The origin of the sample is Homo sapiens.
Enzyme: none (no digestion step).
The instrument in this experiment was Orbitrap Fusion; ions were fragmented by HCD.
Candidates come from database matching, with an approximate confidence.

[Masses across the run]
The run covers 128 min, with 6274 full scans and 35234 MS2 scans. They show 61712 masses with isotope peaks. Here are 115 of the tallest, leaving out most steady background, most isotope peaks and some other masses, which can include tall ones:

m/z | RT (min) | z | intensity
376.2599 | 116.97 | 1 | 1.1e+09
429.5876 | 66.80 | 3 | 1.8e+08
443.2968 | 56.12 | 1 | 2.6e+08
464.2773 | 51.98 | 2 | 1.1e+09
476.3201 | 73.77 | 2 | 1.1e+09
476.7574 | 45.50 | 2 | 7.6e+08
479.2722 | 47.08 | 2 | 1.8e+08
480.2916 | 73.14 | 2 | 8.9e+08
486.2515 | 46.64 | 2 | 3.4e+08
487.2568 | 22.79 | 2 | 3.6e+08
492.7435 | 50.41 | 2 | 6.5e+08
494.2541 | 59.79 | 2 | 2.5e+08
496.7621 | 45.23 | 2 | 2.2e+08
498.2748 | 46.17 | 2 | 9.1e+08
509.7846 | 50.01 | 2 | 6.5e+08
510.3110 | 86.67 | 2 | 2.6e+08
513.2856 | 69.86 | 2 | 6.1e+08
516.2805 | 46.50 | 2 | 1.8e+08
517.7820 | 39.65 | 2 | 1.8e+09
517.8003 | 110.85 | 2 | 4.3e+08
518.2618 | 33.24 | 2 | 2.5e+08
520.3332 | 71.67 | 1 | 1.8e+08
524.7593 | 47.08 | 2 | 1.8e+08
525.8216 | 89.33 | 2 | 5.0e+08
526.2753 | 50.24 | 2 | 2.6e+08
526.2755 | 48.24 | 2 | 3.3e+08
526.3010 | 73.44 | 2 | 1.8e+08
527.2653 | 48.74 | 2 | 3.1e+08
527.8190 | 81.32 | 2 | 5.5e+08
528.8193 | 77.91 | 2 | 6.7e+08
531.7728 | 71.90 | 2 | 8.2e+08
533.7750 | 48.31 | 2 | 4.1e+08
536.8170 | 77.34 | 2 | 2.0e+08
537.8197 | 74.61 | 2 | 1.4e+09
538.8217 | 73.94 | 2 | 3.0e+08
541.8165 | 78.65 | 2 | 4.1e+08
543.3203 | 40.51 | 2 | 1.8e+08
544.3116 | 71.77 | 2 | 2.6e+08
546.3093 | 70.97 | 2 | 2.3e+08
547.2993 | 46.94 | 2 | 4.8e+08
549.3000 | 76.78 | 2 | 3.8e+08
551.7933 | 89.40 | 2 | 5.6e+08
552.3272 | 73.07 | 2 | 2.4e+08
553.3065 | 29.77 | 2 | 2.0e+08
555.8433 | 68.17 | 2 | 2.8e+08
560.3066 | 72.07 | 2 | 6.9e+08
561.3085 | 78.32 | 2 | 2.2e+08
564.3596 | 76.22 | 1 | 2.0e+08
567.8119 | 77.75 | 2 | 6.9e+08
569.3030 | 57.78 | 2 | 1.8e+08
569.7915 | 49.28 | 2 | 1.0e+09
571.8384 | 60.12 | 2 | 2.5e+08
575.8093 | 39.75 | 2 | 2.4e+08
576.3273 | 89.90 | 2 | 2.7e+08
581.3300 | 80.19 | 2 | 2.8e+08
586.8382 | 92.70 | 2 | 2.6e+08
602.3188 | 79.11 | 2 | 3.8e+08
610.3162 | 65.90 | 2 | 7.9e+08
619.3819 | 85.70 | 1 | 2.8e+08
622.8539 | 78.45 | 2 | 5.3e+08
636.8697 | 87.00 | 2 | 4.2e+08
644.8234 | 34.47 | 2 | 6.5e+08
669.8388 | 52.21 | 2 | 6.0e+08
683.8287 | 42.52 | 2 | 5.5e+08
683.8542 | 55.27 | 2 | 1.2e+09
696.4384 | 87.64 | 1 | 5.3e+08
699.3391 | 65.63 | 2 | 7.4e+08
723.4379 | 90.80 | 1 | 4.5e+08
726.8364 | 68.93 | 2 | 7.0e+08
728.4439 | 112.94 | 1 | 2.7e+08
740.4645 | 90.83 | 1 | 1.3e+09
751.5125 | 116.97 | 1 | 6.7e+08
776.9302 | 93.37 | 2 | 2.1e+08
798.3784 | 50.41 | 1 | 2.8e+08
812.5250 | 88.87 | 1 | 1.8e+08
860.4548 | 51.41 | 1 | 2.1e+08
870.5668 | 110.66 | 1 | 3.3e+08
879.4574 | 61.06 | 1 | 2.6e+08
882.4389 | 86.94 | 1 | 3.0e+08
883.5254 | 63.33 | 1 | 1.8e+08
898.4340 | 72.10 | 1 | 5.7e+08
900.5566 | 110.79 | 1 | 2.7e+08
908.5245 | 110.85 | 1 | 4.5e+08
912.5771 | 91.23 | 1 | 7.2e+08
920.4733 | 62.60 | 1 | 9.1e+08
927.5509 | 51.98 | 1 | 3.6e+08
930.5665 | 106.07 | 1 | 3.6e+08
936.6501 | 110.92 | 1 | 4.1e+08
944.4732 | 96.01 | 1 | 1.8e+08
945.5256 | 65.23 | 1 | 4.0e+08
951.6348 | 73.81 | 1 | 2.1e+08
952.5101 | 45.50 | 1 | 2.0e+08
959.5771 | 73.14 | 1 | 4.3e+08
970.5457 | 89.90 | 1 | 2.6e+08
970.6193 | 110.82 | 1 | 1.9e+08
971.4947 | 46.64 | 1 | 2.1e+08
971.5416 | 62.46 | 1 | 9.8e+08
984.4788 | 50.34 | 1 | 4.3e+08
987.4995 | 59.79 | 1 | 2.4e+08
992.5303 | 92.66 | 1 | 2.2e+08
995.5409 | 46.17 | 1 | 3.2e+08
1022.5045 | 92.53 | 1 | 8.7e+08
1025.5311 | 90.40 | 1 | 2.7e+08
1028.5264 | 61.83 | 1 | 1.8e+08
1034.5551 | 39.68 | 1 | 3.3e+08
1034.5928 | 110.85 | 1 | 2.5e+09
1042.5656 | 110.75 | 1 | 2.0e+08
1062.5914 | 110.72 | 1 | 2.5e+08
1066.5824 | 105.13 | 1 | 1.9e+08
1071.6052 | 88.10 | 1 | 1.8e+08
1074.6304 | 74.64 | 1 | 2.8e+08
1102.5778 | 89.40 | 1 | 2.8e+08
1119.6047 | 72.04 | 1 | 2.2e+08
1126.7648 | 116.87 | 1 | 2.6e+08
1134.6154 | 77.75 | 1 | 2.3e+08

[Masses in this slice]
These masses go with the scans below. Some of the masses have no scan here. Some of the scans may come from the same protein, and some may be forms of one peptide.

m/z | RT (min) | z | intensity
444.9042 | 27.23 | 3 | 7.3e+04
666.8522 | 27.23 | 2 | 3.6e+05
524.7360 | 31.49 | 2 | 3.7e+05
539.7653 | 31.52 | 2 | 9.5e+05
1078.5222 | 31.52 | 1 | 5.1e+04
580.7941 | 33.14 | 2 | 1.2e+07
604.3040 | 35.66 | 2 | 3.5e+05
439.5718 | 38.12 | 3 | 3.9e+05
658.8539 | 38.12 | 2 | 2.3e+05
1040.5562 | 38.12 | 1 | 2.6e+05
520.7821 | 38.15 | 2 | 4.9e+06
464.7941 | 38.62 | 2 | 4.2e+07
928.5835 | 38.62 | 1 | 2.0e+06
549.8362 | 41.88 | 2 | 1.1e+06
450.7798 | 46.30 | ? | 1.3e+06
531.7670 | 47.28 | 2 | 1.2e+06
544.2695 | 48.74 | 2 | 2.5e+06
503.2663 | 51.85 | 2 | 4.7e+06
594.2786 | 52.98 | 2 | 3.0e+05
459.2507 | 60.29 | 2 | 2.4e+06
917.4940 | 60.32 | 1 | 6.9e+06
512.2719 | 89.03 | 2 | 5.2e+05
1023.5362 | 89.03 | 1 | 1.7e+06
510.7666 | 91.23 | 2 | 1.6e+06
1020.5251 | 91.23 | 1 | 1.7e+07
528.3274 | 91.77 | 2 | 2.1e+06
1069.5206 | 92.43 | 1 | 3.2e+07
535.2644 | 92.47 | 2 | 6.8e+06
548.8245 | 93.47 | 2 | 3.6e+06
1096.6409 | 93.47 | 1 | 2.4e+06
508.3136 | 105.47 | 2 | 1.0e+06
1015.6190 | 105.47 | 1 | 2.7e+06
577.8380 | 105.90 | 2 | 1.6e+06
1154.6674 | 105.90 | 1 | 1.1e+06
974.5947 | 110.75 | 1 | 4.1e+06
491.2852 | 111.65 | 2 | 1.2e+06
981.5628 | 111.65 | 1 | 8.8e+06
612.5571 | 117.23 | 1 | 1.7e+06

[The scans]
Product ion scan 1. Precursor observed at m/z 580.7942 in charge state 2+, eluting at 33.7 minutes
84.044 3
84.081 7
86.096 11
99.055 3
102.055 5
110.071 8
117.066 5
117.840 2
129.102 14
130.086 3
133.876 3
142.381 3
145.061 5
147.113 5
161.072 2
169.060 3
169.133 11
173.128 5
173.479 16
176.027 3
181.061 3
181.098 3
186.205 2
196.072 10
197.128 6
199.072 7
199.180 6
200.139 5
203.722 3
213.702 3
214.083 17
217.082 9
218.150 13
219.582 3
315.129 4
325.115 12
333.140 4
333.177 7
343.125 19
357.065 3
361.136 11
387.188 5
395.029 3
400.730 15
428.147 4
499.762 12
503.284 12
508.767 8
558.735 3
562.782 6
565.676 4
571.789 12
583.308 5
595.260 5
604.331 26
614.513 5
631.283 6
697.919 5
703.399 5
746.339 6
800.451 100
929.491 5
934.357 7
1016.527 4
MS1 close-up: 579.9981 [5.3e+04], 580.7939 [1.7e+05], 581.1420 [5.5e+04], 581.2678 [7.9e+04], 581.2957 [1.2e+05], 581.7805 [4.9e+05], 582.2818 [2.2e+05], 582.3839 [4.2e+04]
What each peak is: nothing assigned
Best match: no confident match

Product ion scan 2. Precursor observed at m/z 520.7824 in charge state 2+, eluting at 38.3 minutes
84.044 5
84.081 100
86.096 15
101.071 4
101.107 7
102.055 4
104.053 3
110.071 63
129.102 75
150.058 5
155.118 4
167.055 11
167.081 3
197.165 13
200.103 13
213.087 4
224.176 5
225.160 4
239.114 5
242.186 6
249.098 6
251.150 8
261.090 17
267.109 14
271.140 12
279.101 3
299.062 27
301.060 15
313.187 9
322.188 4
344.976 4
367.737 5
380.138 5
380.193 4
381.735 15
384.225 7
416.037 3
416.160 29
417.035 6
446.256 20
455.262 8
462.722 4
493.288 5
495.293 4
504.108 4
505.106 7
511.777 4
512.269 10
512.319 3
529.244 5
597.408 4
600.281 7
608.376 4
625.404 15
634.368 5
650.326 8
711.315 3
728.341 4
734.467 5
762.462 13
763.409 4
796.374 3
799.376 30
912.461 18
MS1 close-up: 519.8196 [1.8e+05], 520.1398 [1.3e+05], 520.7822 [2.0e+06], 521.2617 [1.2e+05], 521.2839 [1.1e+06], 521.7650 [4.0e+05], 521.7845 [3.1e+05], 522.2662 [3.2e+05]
What each peak is:
150.058  y1 +M
279.101  y2 +E
416.160  y3 +H
529.244  y4 +L
600.281  y5 +A
728.341  y6 +Q
799.376  y7 +A
912.461  y8 +L
242.186  b2 +KL
512.319  b5 +AQA
625.404  b6 +L
762.462  b7 +H
381.735  b7++
446.256  b8++ +E
261.090  y2-H2O
711.315  y6-NH3
224.176  b2-H2O
225.160  b2-NH3
495.293  b5-NH3
608.376  b6-NH3
101.107  a1
597.408  a6
734.467  a7
511.777  prec-H2O++
512.269  prec-NH3++
200.103  internal-AQ
239.114  internal-HE-CO
249.098  internal-HE-H2O
251.150  internal-LH
267.109  internal-HE
271.140  internal-AQA
313.187  internal-LAQ
322.188  internal-ALH
380.193  internal-LHE
384.225  internal-LAQA
84.044  imm(E-H2O)
84.081  imm(K-NH3)
86.096  imm(L/I)
101.071  imm(Q)
102.055  imm(E)
104.053  imm(M)
110.071  imm(H)
Best match: KLAQALHEM
Confidence: 99%
Protein: Lamin-B1 (LMNB1, P20700)

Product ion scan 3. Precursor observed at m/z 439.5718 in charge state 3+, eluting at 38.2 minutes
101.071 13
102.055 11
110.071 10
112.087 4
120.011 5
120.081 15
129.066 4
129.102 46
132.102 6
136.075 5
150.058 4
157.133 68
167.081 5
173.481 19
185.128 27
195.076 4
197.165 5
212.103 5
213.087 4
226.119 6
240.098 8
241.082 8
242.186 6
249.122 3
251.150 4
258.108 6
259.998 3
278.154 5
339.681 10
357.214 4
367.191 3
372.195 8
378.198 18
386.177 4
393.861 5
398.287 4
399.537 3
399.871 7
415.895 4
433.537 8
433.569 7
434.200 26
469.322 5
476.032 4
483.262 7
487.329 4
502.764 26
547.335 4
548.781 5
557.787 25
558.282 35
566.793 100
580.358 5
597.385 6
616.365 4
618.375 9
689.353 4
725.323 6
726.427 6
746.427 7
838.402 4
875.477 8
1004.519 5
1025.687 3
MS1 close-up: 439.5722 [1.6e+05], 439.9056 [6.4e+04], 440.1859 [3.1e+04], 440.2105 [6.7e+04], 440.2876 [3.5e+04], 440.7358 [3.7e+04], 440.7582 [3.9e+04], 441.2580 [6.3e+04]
What each peak is:
150.058  y1 +M
278.154  y2 +K
547.335  y4 +RL
618.375  y5 +A
746.427  y6 +Q
875.477  y7 +E
1004.519  y8 +E
502.764  y8++
566.793  y9++ +Q
378.198  y9+++
415.895  y10+++ +L
185.128  b2 +AL
557.787  y9-H2O++
558.282  y9-NH3++
157.133  a2
433.569  prec-H2O+++
240.098  internal-QE-H2O
242.186  internal-LK
258.108  internal-QE
398.287  internal-RLK
469.322  internal-ARLK
101.071  imm(Q)
102.055  imm(E)
112.087  imm(R-NH3)
Best match: ALQEEQARLKM
Confidence: 99%
Protein: Interferon-induced 35 kDa protein (IFI35, P80217)

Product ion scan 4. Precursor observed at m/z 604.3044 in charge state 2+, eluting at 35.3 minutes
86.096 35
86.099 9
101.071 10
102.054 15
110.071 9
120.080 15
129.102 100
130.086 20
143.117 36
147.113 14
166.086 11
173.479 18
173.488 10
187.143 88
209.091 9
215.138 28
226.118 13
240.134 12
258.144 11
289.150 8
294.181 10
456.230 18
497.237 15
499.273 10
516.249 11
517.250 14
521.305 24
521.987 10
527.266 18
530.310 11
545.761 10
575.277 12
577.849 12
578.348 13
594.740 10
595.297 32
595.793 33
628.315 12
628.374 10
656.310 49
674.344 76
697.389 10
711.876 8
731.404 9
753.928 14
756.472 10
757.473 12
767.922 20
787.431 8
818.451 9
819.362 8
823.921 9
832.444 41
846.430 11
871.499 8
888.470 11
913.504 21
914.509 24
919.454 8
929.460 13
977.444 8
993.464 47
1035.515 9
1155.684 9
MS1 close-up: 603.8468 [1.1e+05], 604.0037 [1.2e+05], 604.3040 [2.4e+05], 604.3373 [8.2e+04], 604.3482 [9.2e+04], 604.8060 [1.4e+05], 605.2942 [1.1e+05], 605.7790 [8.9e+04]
What each peak is:
289.150  y3 +NGV
731.404  y7
846.430  y8 +D
993.464  y9 +M[+15.9949]
497.237  y9++
215.138  b2 +TI
919.454  b8
517.250  b9++ +N
545.761  b10++ +G
929.460  y9-CH4SO
187.143  a2
595.297  prec-H2O++
595.793  prec-NH3++
86.096  imm(L/I)
Best match: TIM[+15.9949]DNKSLNGV
Confidence: 95%
Protein: E3 ubiquitin-protein ligase RNF8 (RNF8, O76064)

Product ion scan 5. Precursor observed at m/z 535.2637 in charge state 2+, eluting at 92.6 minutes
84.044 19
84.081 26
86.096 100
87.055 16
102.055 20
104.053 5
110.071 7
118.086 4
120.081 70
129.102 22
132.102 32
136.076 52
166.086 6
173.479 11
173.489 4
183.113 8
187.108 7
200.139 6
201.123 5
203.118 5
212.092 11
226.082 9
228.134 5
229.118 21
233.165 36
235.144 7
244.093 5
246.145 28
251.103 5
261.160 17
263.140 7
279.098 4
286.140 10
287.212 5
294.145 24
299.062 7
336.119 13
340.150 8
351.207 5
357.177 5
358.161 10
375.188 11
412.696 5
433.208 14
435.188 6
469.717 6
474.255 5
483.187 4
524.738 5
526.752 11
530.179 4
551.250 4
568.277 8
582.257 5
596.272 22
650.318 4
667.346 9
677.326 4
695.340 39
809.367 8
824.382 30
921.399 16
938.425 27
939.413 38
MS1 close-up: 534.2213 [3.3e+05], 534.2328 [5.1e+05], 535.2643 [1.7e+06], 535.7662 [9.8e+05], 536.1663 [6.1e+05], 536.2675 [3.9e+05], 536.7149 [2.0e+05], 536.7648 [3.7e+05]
What each peak is:
132.102  y1 +L
246.145  y2 +N
375.188  y3 +E
474.255  y4 +V
809.367  y7 +GDY
261.160  b2 +FL
433.208  b4 +GD
596.272  b5 +Y
695.340  b6 +V
824.382  b7 +E
938.425  b8 +N
228.134  y2-H2O
229.118  y2-NH3
357.177  y3-H2O
358.161  y3-NH3
677.326  b6-H2O
921.399  b8-NH3
233.165  a2
568.277  a5
667.346  a6
526.752  prec-NH3++
226.082  internal-EN-H2O
235.144  internal-YV-CO
244.093  internal-EN
251.103  internal-DY-CO
263.140  internal-YV
279.098  internal-DY
286.140  internal-LGD
336.119  internal-GDY
435.188  internal-GDYV
84.044  imm(E-H2O)
86.096  imm(L/I)
87.055  imm(N)
102.055  imm(E)
120.081  imm(F)
136.076  imm(Y)
Best match: FLGDYVENL
Confidence: 99%
Protein: Intermembrane lipid transfer protein VPS13C (VPS13C, Q709C8)

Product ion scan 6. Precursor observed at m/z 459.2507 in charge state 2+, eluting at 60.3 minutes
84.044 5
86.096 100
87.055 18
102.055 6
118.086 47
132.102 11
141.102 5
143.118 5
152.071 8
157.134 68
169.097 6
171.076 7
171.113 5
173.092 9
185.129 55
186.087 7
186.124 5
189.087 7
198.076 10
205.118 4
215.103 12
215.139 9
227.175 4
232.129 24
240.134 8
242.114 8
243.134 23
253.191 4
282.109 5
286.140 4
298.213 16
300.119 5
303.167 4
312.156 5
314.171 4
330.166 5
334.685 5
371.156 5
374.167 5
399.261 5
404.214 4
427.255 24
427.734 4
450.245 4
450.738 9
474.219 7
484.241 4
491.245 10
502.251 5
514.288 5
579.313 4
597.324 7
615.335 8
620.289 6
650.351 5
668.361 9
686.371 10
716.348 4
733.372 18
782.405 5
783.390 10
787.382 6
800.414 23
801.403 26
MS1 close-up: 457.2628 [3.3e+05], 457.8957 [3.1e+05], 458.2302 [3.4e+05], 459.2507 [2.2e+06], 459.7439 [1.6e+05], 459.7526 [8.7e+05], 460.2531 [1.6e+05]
What each peak is:
118.086  y1 +V
232.129  y2 +N
303.167  y3 +A
404.214  y4 +T
491.245  y5 +S
620.289  y6 +E
733.372  y7 +L
185.129  b2 +AL
298.213  b3 +L
427.255  b4 +E
514.288  b5 +S
615.335  b6 +T
686.371  b7 +A
800.414  b8 +N
215.103  y2-NH3
286.140  y3-NH3
474.219  y5-NH3
716.348  y7-NH3
597.324  b6-H2O
668.361  b7-H2O
782.405  b8-H2O
783.390  b8-NH3
157.134  a2
399.261  a4
450.245  prec-H2O++
450.738  prec-NH3++
171.076  internal-ST-H2O
173.092  internal-TA
186.087  internal-AN
189.087  internal-ST
215.139  internal-LE-CO
227.175  internal-LL
243.134  internal-LE
312.156  internal-LES-H2O
330.166  internal-LES
374.167  internal-STAN
84.044  imm(E-H2O)
86.096  imm(L/I)
87.055  imm(N)
102.055  imm(E)
Best match: ALLESTANV
Confidence: 99%
Protein: Homer protein homolog 1 (HOMER1, Q86YM7)

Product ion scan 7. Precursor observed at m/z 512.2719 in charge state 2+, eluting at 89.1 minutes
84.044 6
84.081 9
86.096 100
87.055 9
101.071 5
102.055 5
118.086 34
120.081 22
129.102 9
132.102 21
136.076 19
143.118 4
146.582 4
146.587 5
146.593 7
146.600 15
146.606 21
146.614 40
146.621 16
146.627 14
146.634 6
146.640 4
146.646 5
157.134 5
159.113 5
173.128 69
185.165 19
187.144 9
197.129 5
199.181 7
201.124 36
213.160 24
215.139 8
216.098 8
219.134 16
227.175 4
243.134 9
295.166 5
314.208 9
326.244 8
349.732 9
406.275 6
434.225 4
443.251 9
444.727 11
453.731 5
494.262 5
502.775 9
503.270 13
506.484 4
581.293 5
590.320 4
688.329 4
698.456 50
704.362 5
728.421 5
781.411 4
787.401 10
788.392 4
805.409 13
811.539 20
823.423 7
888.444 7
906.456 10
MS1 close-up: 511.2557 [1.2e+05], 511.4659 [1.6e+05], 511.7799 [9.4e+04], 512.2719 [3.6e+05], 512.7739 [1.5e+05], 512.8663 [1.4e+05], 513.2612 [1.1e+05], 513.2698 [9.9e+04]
What each peak is:
118.086  y1 +V
219.134  y2 +T
434.225  y4 +NT
581.293  y5 +F
823.423  y7 +LE
201.124  b2 +SL
314.208  b3 +L
443.251  b4 +E
590.320  b5 +F
704.362  b6 +N
805.409  b7 +T
906.456  b8 +T
787.401  b7-H2O
888.444  b8-H2O
173.128  a2
503.270  prec-H2O++
199.181  internal-LL-CO
215.139  internal-LE-CO
216.098  internal-NT
227.175  internal-LL
243.134  internal-LE
84.044  imm(E-H2O)
86.096  imm(L/I)
87.055  imm(N)
102.055  imm(E)
120.081  imm(F)
Best match: SLLEFNTTV
Confidence: 99%
Protein: Cation-independent mannose-6-phosphate receptor (IGF2R, P11717)

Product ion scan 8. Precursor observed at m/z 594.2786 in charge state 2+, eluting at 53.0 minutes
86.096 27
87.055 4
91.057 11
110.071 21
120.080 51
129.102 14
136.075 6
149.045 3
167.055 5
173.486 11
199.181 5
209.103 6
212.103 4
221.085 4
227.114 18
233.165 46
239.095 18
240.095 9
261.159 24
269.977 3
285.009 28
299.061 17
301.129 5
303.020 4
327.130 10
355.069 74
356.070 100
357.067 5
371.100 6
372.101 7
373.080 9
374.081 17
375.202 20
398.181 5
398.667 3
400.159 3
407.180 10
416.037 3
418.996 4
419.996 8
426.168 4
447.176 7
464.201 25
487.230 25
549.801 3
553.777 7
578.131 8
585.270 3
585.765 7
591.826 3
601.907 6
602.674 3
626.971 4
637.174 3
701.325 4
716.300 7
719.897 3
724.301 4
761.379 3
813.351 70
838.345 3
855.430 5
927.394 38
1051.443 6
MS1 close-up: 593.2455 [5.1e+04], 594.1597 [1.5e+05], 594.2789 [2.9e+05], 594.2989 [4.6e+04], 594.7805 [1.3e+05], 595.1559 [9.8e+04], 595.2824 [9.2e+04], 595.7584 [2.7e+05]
What each peak is:
227.114  y2 +HA
487.230  y4 +PY
716.300  y6 +ND
813.351  y7 +P
407.180  y7++
927.394  y8 +N
464.201  y8++
261.159  b2 +FL
375.202  b3 +N
701.325  b6 +PND
209.103  y2-H2O
398.667  y7-NH3++
233.165  a2
585.270  prec-H2O++
585.765  prec-NH3++
212.103  internal-NP
301.129  internal-YH
327.130  internal-PND
398.181  internal-PYH
724.301  internal-PNDPYH
86.096  imm(L/I)
87.055  imm(N)
110.071  imm(H)
120.080  imm(F)
136.075  imm(Y)
Best match: FLNPNDPYHA
Confidence: 99%
Protein: Splicing factor 3A subunit 1 (SF3A1, Q15459)

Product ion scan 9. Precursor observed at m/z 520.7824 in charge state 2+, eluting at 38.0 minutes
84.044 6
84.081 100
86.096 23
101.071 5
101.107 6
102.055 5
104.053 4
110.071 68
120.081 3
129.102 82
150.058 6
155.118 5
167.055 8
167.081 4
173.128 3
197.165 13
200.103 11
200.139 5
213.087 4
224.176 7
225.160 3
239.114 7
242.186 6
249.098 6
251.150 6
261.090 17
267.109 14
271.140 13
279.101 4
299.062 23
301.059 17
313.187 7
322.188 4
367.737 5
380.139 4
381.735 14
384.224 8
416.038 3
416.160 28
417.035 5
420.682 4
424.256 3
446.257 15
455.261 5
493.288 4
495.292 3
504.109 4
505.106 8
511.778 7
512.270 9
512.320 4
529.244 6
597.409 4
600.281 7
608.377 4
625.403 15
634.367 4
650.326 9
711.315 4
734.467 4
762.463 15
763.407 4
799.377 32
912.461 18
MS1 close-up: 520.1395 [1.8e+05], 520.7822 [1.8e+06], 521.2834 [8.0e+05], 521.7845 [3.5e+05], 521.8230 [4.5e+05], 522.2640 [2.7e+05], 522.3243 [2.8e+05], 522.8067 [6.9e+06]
The same precursor as scan 2 and at about the same time. Shared peaks include that scan's b8++, y1, y2, y3, y4, y5, y7 and y8.
What each peak is:
150.058  y1 +M
279.101  y2 +E
416.160  y3 +H
529.244  y4 +L
600.281  y5 +A
799.377  y7 +AQ
912.461  y8 +L
242.186  b2 +KL
512.320  b5 +AQA
625.403  b6 +L
762.463  b7 +H
381.735  b7++
446.257  b8++ +E
261.090  y2-H2O
711.315  y6-NH3
224.176  b2-H2O
225.160  b2-NH3
424.256  b4-NH3
495.292  b5-NH3
608.377  b6-NH3
101.107  a1
597.409  a6
734.467  a7
511.778  prec-H2O++
512.270  prec-NH3++
200.103  internal-AQ
239.114  internal-HE-CO
249.098  internal-HE-H2O
251.150  internal-LH
267.109  internal-HE
271.140  internal-AQA
313.187  internal-LAQ
322.188  internal-ALH
384.224  internal-LAQA
84.044  imm(E-H2O)
84.081  imm(K-NH3)
86.096  imm(L/I)
101.071  imm(Q)
102.055  imm(E)
104.053  imm(M)
110.071  imm(H)
Best match: KLAQALHEM
Confidence: 99%
Protein: Lamin-B1 (LMNB1, P20700)

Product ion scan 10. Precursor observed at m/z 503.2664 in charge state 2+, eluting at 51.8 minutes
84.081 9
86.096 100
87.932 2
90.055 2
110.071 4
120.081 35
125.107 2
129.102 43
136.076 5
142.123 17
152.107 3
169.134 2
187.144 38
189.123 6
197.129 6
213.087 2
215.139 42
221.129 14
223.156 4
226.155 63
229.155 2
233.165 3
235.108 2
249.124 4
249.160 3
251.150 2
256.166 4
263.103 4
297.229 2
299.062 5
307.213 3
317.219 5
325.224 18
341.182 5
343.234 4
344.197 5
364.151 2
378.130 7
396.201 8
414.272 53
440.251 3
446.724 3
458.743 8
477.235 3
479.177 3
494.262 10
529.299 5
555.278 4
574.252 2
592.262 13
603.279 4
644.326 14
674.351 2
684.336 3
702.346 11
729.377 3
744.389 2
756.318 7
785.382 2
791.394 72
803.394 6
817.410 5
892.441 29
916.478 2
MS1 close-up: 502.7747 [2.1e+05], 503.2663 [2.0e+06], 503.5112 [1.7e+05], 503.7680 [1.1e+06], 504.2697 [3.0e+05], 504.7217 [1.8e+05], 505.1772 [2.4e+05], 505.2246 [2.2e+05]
What each peak is:
90.055  y1 +A
189.123  y2 +V
317.219  y3 +K
414.272  y4 +P
529.299  y5 +D
644.326  y6 +D
791.394  y7 +F
396.201  y7++
892.441  y8 +T
446.724  y8++
215.139  b2 +IT
477.235  b4 +FD
592.262  b5 +D
817.410  b7 +PK
916.478  b8 +V
458.743  b8++
197.129  b2-H2O
344.197  b3-H2O
574.252  b5-H2O
187.144  a2
494.262  prec-H2O++
213.087  internal-DP
221.129  internal-TF-CO
226.155  internal-PK
235.108  internal-FD-CO
249.124  internal-TF
263.103  internal-FD
325.224  internal-PKV
341.182  internal-DPK
364.151  internal-TFD
378.130  internal-FDD
440.251  internal-DPKV
479.177  internal-TFDD
84.081  imm(K-NH3)
86.096  imm(L/I)
120.081  imm(F)
Best match: ITFDDPKVA
Confidence: 99%
Protein: Interferon-induced 35 kDa protein (IFI35, P80217)

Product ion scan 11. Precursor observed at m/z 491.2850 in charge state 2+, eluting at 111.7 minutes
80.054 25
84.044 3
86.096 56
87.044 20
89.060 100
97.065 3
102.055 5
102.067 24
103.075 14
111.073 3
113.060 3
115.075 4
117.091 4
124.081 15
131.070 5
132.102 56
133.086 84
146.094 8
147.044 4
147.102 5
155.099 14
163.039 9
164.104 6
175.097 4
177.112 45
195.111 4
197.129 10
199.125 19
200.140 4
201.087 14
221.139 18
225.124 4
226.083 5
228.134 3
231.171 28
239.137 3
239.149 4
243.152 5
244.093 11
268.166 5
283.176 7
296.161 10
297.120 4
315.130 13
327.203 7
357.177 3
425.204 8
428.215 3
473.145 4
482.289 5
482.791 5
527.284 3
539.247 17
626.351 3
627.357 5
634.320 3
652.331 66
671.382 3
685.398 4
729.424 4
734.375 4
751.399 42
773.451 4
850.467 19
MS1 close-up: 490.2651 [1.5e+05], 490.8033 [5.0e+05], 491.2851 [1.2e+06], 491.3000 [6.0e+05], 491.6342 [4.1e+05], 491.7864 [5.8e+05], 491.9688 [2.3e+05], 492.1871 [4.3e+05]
What each peak is:
132.102  y1 +I
231.171  y2 +V
225.124  b2 +[-17.0265]-QL
296.161  b3 +A
425.204  b4 +E
539.247  b5 +N
652.331  b6 +L
751.399  b7 +V
850.467  b8 +V
634.320  b6-H2O
734.375  b7-NH3
84.044  a1
197.129  a2
268.166  a3
297.120  internal-AEN-H2O
315.130  internal-AEN
327.203  internal-NLV
357.177  internal-ENL
428.215  internal-LAEN
86.096  imm(L/I)
102.055  imm(E)
Best match: [-17.0265]-QLAENLVVI
Confidence: 99%
Protein: Actin-related protein 10 (ACTR10, Q9NZ32)

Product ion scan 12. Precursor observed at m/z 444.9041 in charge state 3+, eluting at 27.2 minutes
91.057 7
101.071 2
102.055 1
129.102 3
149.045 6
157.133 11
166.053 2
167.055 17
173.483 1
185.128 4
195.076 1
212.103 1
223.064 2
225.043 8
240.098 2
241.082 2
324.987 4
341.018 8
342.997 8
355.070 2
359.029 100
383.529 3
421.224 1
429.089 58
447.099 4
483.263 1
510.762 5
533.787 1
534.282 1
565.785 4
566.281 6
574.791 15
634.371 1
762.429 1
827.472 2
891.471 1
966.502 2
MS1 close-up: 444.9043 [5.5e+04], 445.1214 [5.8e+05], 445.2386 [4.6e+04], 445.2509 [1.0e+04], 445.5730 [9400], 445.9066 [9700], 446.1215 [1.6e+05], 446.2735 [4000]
Relative to scan 3, this peptide measures about 16.00 Da heavier. The peaks in common include that scan's b2. Moved by the same mass, divided by the ion's charge: scan 3's y1 to 166.053, y5 to 634.371, y6 to 762.429, y7 to 891.471, y8++ to 510.762.
What each peak is:
166.053  y1 +M[+15.9949]
634.371  y5
762.429  y6 +Q
891.471  y7 +E
510.762  y8++ +E
574.791  y9++ +Q
383.529  y9+++
421.224  y10+++ +L
185.128  b2 +AL
827.472  y7-CH4SO
565.785  y9-H2O++
566.281  y9-NH3++
157.133  a2
101.071  imm(Q)
102.055  imm(E)
Best match: ALQEEQARLKM[+15.9949]
Confidence: 99%
Protein: Interferon-induced 35 kDa protein (IFI35, P80217)

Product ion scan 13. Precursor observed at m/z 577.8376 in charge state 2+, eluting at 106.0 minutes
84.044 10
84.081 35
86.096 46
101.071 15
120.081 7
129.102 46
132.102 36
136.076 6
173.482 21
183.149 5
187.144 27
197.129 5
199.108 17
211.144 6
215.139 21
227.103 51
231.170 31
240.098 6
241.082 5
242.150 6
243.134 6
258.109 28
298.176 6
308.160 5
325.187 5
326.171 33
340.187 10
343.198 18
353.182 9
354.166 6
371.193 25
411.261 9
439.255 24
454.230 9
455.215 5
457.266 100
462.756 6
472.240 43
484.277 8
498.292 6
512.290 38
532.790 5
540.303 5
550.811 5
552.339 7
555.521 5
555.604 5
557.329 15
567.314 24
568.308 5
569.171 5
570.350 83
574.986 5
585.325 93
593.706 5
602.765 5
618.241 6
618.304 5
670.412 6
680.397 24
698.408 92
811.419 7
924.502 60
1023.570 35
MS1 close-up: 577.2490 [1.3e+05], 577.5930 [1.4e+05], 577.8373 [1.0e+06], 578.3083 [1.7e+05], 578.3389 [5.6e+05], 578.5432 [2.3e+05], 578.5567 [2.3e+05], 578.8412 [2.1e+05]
What each peak is:
132.102  y1 +L
231.170  y2 +V
457.266  y4 +PE
570.350  y5 +L
215.139  b2 +TL
343.198  b3 +Q
472.240  b4 +E
585.325  b5 +I
698.408  b6 +L
924.502  b8 +PE
1023.570  b9 +V
439.255  y4-H2O
552.339  y5-H2O
197.129  b2-H2O
325.187  b3-H2O
326.171  b3-NH3
454.230  b4-H2O
455.215  b4-NH3
567.314  b5-H2O
680.397  b6-H2O
187.144  a2
557.329  a5
670.412  a6
183.149  internal-LP-CO
199.108  internal-PE-CO
211.144  internal-LP
227.103  internal-PE
240.098  internal-QE-H2O
242.150  internal-LQ
243.134  internal-EI
258.109  internal-QE
340.187  internal-LPE
353.182  internal-LQE-H2O
371.193  internal-LQE
484.277  internal-LQEI
84.044  imm(E-H2O)
86.096  imm(L/I)
101.071  imm(Q)
Best match: TLQEILPEVL
Confidence: 99%
Protein: Myb-binding protein 1A (MYBBP1A, Q9BQG0)

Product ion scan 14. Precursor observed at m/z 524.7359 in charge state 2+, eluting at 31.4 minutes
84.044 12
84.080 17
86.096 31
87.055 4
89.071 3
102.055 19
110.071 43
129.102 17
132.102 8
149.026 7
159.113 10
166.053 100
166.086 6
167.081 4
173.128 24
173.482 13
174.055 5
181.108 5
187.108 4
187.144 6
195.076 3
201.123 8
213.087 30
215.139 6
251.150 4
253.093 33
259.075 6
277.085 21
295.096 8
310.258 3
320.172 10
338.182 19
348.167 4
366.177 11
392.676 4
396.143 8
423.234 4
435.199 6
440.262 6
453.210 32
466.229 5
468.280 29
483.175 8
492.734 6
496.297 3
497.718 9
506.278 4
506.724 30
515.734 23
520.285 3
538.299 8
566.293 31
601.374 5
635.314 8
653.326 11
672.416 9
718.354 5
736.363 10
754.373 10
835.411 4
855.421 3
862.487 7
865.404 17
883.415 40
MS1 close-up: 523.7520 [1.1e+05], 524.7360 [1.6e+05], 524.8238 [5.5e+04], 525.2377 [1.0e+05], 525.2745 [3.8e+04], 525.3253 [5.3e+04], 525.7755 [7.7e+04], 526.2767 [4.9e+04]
What each peak is:
166.053  y1 +M[+15.9949]
295.096  y2 +E
396.143  y3 +T
483.175  y4 +S
201.123  b2 +SL
338.182  b3 +H
453.210  b4 +D
566.293  b5 +I
653.326  b6 +S
754.373  b7 +T
883.415  b8 +E
277.085  y2-H2O
320.172  b3-H2O
435.199  b4-H2O
635.314  b6-H2O
736.363  b7-H2O
865.404  b8-H2O
173.128  a2
538.299  a5
855.421  a8
492.734  prec-CH4SO++
515.734  prec-H2O++
251.150  internal-LH
253.093  internal-HD
366.177  internal-LHD
84.044  imm(E-H2O)
86.096  imm(L/I)
102.055  imm(E)
110.071  imm(H)
Best match: SLHDISTEM[+15.9949]
Confidence: 99%
Protein: E3 ubiquitin-protein ligase rififylin (RFFL, Q8WZ73)

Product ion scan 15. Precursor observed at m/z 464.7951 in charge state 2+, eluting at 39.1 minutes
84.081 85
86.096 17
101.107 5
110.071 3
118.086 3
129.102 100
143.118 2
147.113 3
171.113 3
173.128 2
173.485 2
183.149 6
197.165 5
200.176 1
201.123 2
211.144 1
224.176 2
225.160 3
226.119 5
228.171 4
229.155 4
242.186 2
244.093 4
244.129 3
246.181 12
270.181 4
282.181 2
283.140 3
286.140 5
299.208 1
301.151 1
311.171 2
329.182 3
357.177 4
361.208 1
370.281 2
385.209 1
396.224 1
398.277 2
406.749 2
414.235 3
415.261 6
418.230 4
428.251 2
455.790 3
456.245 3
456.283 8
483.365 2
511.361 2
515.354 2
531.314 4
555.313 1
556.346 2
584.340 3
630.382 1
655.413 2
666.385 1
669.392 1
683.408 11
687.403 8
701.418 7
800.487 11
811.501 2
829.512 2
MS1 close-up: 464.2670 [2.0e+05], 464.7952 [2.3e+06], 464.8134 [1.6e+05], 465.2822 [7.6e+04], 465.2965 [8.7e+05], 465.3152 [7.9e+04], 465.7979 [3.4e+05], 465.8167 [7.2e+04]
What each peak is:
118.086  y1 +V
246.181  y2 +K
361.208  y3 +D
418.230  y4 +G
531.314  y5 +I
630.382  y6 +V
687.403  y7 +G
800.487  y8 +L
242.186  b2 +KL
299.208  b3 +G
398.277  b4 +V
511.361  b5 +I
683.408  b7 +GD
811.501  b8 +K
229.155  y2-NH3
669.392  y7-H2O
224.176  b2-H2O
225.160  b2-NH3
282.181  b3-NH3
666.385  b7-NH3
101.107  a1
370.281  a4
483.365  a5
655.413  a7
455.790  prec-H2O++
456.283  prec-NH3++
270.181  internal-LGV
286.140  internal-IGD
301.151  internal-GDK
385.209  internal-VIGD
84.081  imm(K-NH3)
86.096  imm(L/I)
Best match: KLGVIGDKV
Confidence: 99%
Protein: Cation-independent mannose-6-phosphate receptor (IGF2R, P11717)
Likely interfering peptide: KVADGLVKV (2+, m/z 464.80): b2 228.171, b4 414.235, y5 515.354, b6 584.340, y7 701.418

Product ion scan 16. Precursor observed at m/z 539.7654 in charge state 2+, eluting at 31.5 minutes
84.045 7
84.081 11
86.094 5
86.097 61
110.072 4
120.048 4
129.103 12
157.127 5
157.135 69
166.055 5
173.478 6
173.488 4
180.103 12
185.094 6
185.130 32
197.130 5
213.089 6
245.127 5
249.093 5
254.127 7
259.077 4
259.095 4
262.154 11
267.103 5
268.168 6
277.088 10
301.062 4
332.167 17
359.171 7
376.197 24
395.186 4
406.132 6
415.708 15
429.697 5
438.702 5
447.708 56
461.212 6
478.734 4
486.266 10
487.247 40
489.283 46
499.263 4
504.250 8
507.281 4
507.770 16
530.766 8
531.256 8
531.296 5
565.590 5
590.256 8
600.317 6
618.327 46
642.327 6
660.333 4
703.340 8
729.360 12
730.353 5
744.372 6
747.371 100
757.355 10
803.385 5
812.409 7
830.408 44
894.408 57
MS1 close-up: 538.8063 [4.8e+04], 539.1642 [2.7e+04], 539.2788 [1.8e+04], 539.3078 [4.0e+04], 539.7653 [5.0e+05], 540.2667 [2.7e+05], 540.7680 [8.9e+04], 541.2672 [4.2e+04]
What each peak is:
262.154  y2 +RS
376.197  y3 +N
489.283  y4 +L
618.327  y5 +E
747.371  y6 +E
894.408  y7 +M[+15.9949]
447.708  y7++
504.250  y8++ +L
185.130  b2 +AL
332.167  b3 +M[+15.9949]
461.212  b4 +E
590.256  b5 +E
703.340  b6 +L
487.247  b8++ +NR
245.127  y2-NH3
359.171  y3-NH3
600.317  y5-H2O
729.360  y6-H2O
830.408  y7-CH4SO
415.708  y7-CH4SO++
438.702  y7-H2O++
268.168  b3-CH4SO
478.734  b8-NH3++
157.135  a2
507.770  prec-CH4SO++
530.766  prec-H2O++
531.256  prec-NH3++
249.093  internal-M[+15.9949]E-CO
259.077  internal-M[+15.9949]E-H2O
259.095  internal-EE
277.088  internal-M[+15.9949]E
406.132  internal-M[+15.9949]EE
84.045  imm(E-H2O)
86.097  imm(L/I)
Best match: ALM[+15.9949]EELNRS
Confidence: 99%
Protein: E3 ubiquitin-protein ligase RNF8 (RNF8, O76064)

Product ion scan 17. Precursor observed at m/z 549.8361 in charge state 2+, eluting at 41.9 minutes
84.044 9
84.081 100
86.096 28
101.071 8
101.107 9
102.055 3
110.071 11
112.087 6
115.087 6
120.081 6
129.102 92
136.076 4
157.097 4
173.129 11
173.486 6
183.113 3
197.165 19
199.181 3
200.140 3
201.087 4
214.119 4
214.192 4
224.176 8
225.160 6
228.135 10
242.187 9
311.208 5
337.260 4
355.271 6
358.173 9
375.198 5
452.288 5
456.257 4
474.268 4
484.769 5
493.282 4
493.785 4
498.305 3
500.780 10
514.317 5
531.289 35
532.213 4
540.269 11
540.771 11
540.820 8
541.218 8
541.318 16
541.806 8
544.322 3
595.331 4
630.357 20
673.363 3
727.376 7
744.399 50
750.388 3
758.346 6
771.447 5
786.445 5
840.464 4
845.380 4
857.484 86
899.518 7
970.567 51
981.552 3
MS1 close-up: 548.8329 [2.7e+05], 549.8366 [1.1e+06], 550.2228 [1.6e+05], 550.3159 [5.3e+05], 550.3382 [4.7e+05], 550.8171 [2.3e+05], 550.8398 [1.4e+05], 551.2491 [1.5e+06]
What each peak is:
375.198  y3 +REA
474.268  y4 +V
531.289  y5 +G
630.357  y6 +V
744.399  y7 +N
857.484  y8 +L
970.567  y9 +L
242.187  b2 +KL
355.271  b3 +L
201.087  y2-H2O
358.173  y3-NH3
456.257  y4-H2O
727.376  y7-NH3
840.464  y8-NH3
224.176  b2-H2O
225.160  b2-NH3
337.260  b3-H2O
452.288  b4-NH3
101.107  a1
214.192  a2
541.318  prec-NH3++
129.102  internal-VG-CO
157.097  internal-VG
200.140  internal-LN-CO
214.119  internal-NV
228.135  internal-LN
84.044  imm(E-H2O)
84.081  imm(K-NH3)
86.096  imm(L/I)
102.055  imm(E)
112.087  imm(R-NH3)
Best match: KLLNVGVREA
Confidence: 99%
Protein: Beta-1,4-galactosyltransferase 3 (B4GALT3, O60512)

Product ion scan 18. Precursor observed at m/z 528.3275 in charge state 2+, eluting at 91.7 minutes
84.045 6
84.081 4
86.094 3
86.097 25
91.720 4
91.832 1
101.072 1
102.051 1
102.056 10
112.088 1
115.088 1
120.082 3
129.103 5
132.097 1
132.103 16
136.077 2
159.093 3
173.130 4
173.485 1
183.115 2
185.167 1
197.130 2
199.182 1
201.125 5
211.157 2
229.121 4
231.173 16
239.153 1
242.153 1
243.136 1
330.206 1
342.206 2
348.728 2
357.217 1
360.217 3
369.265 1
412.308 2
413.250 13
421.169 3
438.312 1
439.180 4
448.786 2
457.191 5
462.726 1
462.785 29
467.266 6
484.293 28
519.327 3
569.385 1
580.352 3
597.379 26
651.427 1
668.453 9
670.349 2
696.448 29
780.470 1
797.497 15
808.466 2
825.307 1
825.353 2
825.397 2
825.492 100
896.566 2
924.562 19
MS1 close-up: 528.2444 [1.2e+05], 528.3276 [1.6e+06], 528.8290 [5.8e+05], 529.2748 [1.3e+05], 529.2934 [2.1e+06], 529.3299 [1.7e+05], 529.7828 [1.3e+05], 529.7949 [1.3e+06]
What each peak is:
132.103  y1 +L
231.173  y2 +V
360.217  y3 +E
369.265  b3 +RVL
484.293  b4 +D
597.379  b5 +L
696.448  b6 +V
348.728  b6++
825.492  b7 +E
413.250  b7++
924.562  b8 +V
462.785  b8++
342.206  y3-H2O
239.153  b2-NH3
467.266  b4-NH3
580.352  b5-NH3
808.466  b7-NH3
569.385  a5
668.453  a6
797.497  a7
896.566  a8
519.327  prec-H2O++
201.125  internal-LD-CO
229.121  internal-LD
84.045  imm(E-H2O)
86.097  imm(L/I)
102.056  imm(E)
112.088  imm(R-NH3)
Best match: RVLDLVEVL
Confidence: 99%
Protein: Myb-binding protein 1A (MYBBP1A, Q9BQG0)

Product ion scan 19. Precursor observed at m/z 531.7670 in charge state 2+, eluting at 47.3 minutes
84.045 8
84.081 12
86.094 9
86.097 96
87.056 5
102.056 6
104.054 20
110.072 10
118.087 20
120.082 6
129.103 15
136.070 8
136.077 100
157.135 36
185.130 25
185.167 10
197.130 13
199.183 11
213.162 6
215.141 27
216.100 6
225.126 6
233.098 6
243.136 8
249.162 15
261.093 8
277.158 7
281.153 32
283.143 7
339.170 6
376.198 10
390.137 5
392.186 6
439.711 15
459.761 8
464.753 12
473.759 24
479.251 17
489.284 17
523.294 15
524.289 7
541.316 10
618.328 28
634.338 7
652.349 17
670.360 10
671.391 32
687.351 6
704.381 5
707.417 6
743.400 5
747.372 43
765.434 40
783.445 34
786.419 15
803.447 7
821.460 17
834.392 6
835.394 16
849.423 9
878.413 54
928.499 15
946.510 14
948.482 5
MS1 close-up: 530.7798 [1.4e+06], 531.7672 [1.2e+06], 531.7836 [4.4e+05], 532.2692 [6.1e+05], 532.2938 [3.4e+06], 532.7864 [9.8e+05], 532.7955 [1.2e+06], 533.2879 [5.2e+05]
Compared with scan 16, the neutral mass is about 16.00 Da lighter. Shared peaks include that scan's b2, y3, y4, y5 and y6. Shifted by that mass, divided by the ion's charge: scan 16's b6 to 687.351, b8++ to 479.251, y7 to 878.413, y7++ to 439.711.
What each peak is:
376.198  y3 +NRS
489.284  y4 +L
618.328  y5 +E
747.372  y6 +E
878.413  y7 +M
439.711  y7++
185.130  b2 +AL
687.351  b6
479.251  b8++ +NR
157.135  a2
390.137  internal-MEE
84.045  imm(E-H2O)
86.097  imm(L/I)
87.056  imm(N)
102.056  imm(E)
104.054  imm(M)
Best match: ALMEELNRS
Confidence: 99%
Protein: E3 ubiquitin-protein ligase RNF8 (RNF8, O76064)

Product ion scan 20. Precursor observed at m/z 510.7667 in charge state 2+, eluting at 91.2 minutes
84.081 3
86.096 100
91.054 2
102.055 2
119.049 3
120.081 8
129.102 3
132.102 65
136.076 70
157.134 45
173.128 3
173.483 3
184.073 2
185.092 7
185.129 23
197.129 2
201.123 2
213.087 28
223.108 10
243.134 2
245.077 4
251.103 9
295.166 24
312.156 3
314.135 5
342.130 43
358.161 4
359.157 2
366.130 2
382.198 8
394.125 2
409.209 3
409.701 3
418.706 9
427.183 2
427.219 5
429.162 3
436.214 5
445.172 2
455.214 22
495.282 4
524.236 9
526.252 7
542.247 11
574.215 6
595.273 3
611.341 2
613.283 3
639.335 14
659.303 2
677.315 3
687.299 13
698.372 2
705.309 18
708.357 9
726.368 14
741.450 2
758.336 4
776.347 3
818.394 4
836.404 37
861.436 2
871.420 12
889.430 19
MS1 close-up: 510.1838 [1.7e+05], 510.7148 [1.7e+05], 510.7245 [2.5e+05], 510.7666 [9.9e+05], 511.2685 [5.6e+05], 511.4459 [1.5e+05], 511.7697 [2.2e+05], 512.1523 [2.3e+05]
What each peak is:
132.102  y1 +I
295.166  y2 +Y
382.198  y3 +S
495.282  y4 +L
836.404  y7 +PDE
185.129  b2 +AL
526.252  b5 +PDE
639.335  b6 +L
726.368  b7 +S
889.430  b8 +Y
818.394  y7-H2O
708.357  b7-H2O
871.420  b8-H2O
157.134  a2
611.341  a6
698.372  a7
861.436  a8
173.128  internal-LS-CO
185.092  internal-PD-CO
201.123  internal-LS
213.087  internal-PD
223.108  internal-SY-CO
243.134  internal-EL
245.077  internal-DE
251.103  internal-SY
342.130  internal-PDE
358.161  internal-DEL
455.214  internal-LPDE
542.247  internal-PDELS
705.309  internal-PDELSY
86.096  imm(L/I)
102.055  imm(E)
136.076  imm(Y)
Best match: ALPDELSYI
Confidence: 90%
Protein: Intermembrane lipid transfer protein VPS13C (VPS13C, Q709C8)

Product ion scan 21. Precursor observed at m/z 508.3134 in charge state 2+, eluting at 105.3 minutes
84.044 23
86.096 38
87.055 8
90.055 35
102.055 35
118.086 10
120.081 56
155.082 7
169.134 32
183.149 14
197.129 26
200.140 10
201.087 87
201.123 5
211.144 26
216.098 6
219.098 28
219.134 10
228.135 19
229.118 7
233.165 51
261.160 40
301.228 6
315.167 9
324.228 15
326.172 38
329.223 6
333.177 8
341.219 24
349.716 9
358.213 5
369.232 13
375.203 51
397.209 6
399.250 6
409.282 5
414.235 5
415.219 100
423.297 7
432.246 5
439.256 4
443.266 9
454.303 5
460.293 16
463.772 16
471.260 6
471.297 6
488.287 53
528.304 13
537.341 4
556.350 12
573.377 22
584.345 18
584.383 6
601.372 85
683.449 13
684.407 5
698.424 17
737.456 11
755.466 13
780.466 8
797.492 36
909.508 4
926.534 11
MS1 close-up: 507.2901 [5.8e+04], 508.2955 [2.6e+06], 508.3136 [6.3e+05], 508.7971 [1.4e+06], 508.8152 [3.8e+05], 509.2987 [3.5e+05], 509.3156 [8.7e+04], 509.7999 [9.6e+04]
What each peak is:
118.086  y1 +V
219.134  y2 +T
333.177  y3 +N
432.246  y4 +V
755.466  y7 +PLI
261.160  b2 +FL
358.213  b3 +P
471.297  b4 +L
584.383  b5 +I
683.449  b6 +V
797.492  b7 +N
201.123  y2-H2O
315.167  y3-H2O
414.235  y4-H2O
415.219  y4-NH3
528.304  y5-NH3
737.456  y7-H2O
780.466  b7-NH3
233.165  a2
324.228  internal-LPL
423.297  internal-PLIV
537.341  internal-PLIVN
86.096  imm(L/I)
87.055  imm(N)
120.081  imm(F)
Best match: FLPLIVNTV
Confidence: 99%
Protein: Intermembrane lipid transfer protein VPS13C (VPS13C, Q709C8)

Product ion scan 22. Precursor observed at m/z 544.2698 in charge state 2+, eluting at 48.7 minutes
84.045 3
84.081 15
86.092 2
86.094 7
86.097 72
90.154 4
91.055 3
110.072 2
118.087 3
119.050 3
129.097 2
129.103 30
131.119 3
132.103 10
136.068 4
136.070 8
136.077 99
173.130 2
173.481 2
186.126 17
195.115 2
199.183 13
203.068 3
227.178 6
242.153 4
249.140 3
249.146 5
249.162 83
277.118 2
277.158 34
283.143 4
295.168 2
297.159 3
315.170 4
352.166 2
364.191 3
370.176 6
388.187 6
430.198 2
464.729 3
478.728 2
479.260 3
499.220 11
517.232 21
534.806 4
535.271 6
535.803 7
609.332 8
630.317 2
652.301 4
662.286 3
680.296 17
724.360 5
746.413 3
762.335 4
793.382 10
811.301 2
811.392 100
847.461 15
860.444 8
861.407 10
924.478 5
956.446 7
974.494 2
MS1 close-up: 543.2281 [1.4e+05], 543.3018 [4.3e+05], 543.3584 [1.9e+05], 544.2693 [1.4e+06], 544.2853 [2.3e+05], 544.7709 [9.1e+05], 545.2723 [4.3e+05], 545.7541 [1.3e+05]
What each peak is:
132.103  y1 +L
295.168  y2 +Y
609.332  y5 +GKE
724.360  y6 +D
811.392  y7 +S
924.478  y8 +I
277.158  b2 +YI
364.191  b3 +S
793.382  b7
956.446  b8 +Y
478.728  b8++
388.187  b7-H2O++
249.162  a2
535.271  prec-H2O++
186.126  internal-GK
203.068  internal-SD
297.159  internal-GKE-H2O
315.170  internal-GKE
430.198  internal-DGKE
84.045  imm(E-H2O)
84.081  imm(K-NH3)
86.097  imm(L/I)
136.077  imm(Y)
Best match: YISDGKEYL
Confidence: 99%
Protein: Cation-independent mannose-6-phosphate receptor (IGF2R, P11717)

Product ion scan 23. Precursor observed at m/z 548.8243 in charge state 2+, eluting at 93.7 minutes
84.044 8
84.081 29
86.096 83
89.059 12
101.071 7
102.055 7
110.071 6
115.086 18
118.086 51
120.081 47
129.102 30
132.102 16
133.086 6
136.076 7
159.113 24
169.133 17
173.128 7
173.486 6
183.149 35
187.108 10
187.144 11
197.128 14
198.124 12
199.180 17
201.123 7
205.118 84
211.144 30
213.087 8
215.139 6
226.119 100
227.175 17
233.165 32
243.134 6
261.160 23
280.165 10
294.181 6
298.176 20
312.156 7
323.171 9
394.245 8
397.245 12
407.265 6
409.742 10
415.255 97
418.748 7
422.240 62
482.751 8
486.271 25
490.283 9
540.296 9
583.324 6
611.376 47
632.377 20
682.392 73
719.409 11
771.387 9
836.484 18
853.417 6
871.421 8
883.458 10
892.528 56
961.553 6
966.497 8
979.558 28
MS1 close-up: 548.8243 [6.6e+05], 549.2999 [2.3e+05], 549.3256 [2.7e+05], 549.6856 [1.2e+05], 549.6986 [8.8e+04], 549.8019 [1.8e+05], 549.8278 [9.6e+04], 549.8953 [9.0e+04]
What each peak is:
118.086  y1 +V
205.118  y2 +S
415.255  y4 +PL
611.376  y6 +PV
836.484  y8 +PQ
261.160  b2 +FL
486.271  b4 +PQ
583.324  b5 +P
682.392  b6 +V
892.528  b8 +PL
979.558  b9 +S
187.108  y2-H2O
397.245  y4-H2O
961.553  b9-H2O
233.165  a2
169.133  internal-PV-CO
173.128  internal-LS-CO
183.149  internal-LP-CO
197.128  internal-PV
198.124  internal-PQ-CO
201.123  internal-LS
211.144  internal-LP
226.119  internal-PQ
280.165  internal-PLS-H2O
294.181  internal-PVP
298.176  internal-PLS
323.171  internal-PQP
407.265  internal-PVPL
422.240  internal-PQPV
632.377  internal-PQPVPL
84.044  imm(Q-NH3)
86.096  imm(L/I)
101.071  imm(Q)
120.081  imm(F)
Best match: FLPQPVPLSV
Confidence: 99%
Protein: Ubiquitin carboxyl-terminal hydrolase 37 (USP37, Q86T82)

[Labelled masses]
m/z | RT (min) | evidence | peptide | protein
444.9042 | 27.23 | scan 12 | ALQEEQARLKM[+15.9949] | IFI35
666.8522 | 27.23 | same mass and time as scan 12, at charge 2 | ALQEEQARLKM[+15.9949] | IFI35
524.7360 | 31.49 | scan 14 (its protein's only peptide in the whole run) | SLHDISTEM[+15.9949] | RFFL (rests on one peptide)
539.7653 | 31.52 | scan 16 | ALM[+15.9949]EELNRS | RNF8
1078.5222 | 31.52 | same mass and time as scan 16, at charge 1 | ALM[+15.9949]EELNRS | RNF8
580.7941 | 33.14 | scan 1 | unassigned | -
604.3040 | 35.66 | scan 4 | TIM[+15.9949]DNKSLNGV | RNF8
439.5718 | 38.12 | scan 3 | ALQEEQARLKM | IFI35
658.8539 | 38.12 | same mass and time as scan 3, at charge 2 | ALQEEQARLKM | IFI35
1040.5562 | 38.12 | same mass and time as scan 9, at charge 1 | KLAQALHEM | LMNB1
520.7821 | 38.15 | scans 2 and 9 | KLAQALHEM | LMNB1
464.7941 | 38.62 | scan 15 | KLGVIGDKV | IGF2R
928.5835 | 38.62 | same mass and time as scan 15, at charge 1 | KLGVIGDKV | IGF2R
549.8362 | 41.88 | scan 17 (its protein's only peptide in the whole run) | KLLNVGVREA | B4GALT3 (rests on one peptide)
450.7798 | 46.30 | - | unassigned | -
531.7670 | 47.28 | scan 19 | ALMEELNRS | RNF8
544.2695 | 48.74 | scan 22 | YISDGKEYL | IGF2R
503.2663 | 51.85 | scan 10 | ITFDDPKVA | IFI35
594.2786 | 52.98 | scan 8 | FLNPNDPYHA | SF3A1
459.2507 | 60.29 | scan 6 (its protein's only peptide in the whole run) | ALLESTANV | HOMER1 (rests on one peptide)
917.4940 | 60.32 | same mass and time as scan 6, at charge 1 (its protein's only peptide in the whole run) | ALLESTANV | HOMER1 (rests on one peptide)
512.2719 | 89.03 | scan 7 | SLLEFNTTV | IGF2R
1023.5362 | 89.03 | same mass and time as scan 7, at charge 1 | SLLEFNTTV | IGF2R
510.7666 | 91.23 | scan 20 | ALPDELSYI | VPS13C
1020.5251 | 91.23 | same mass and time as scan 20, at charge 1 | ALPDELSYI | VPS13C
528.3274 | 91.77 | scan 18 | RVLDLVEVL | MYBBP1A
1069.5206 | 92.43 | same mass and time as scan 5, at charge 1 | FLGDYVENL | VPS13C
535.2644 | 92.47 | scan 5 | FLGDYVENL | VPS13C
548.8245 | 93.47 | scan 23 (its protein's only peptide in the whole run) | FLPQPVPLSV | USP37 (rests on one peptide)
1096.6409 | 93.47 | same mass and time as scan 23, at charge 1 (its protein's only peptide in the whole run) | FLPQPVPLSV | USP37 (rests on one peptide)
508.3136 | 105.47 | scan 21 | FLPLIVNTV | VPS13C
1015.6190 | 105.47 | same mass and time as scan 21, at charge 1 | FLPLIVNTV | VPS13C
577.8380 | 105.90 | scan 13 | TLQEILPEVL | MYBBP1A
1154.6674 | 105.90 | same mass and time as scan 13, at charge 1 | TLQEILPEVL | MYBBP1A
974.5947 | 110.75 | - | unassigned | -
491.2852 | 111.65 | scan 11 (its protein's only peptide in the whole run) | [-17.0265]-QLAENLVVI | ACTR10 (rests on one peptide)
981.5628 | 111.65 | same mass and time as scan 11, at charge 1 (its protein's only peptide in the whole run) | [-17.0265]-QLAENLVVI | ACTR10 (rests on one peptide)
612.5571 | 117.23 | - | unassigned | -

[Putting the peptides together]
- Scans 3, 10 and 12: 2 peptides of Interferon-induced 35 kDa protein (IFI35, P80217). These scans cover residues 11-21 and 83-91 of its 286 residues.
- Scans 4, 16 and 19: 2 peptides of E3 ubiquitin-protein ligase RNF8 (RNF8, O76064). These scans cover residues 75-85 and 349-357 of its 485 residues.
- Scans 5, 20 and 21: 3 peptides of Intermembrane lipid transfer protein VPS13C (VPS13C, Q709C8). These scans cover residues 14-22 and 2634-2651 of its 3753 residues.
- Scans 7, 15 and 22: 3 peptides of Cation-independent mannose-6-phosphate receptor (IGF2R, P11717). These scans cover residues 107-115, 352-360 and 2064-2072 of its 2491 residues.
- Scans 13 and 18: 2 peptides of Myb-binding protein 1A (MYBBP1A, Q9BQG0). These scans cover residues 192-201 and 827-835 of its 1328 residues.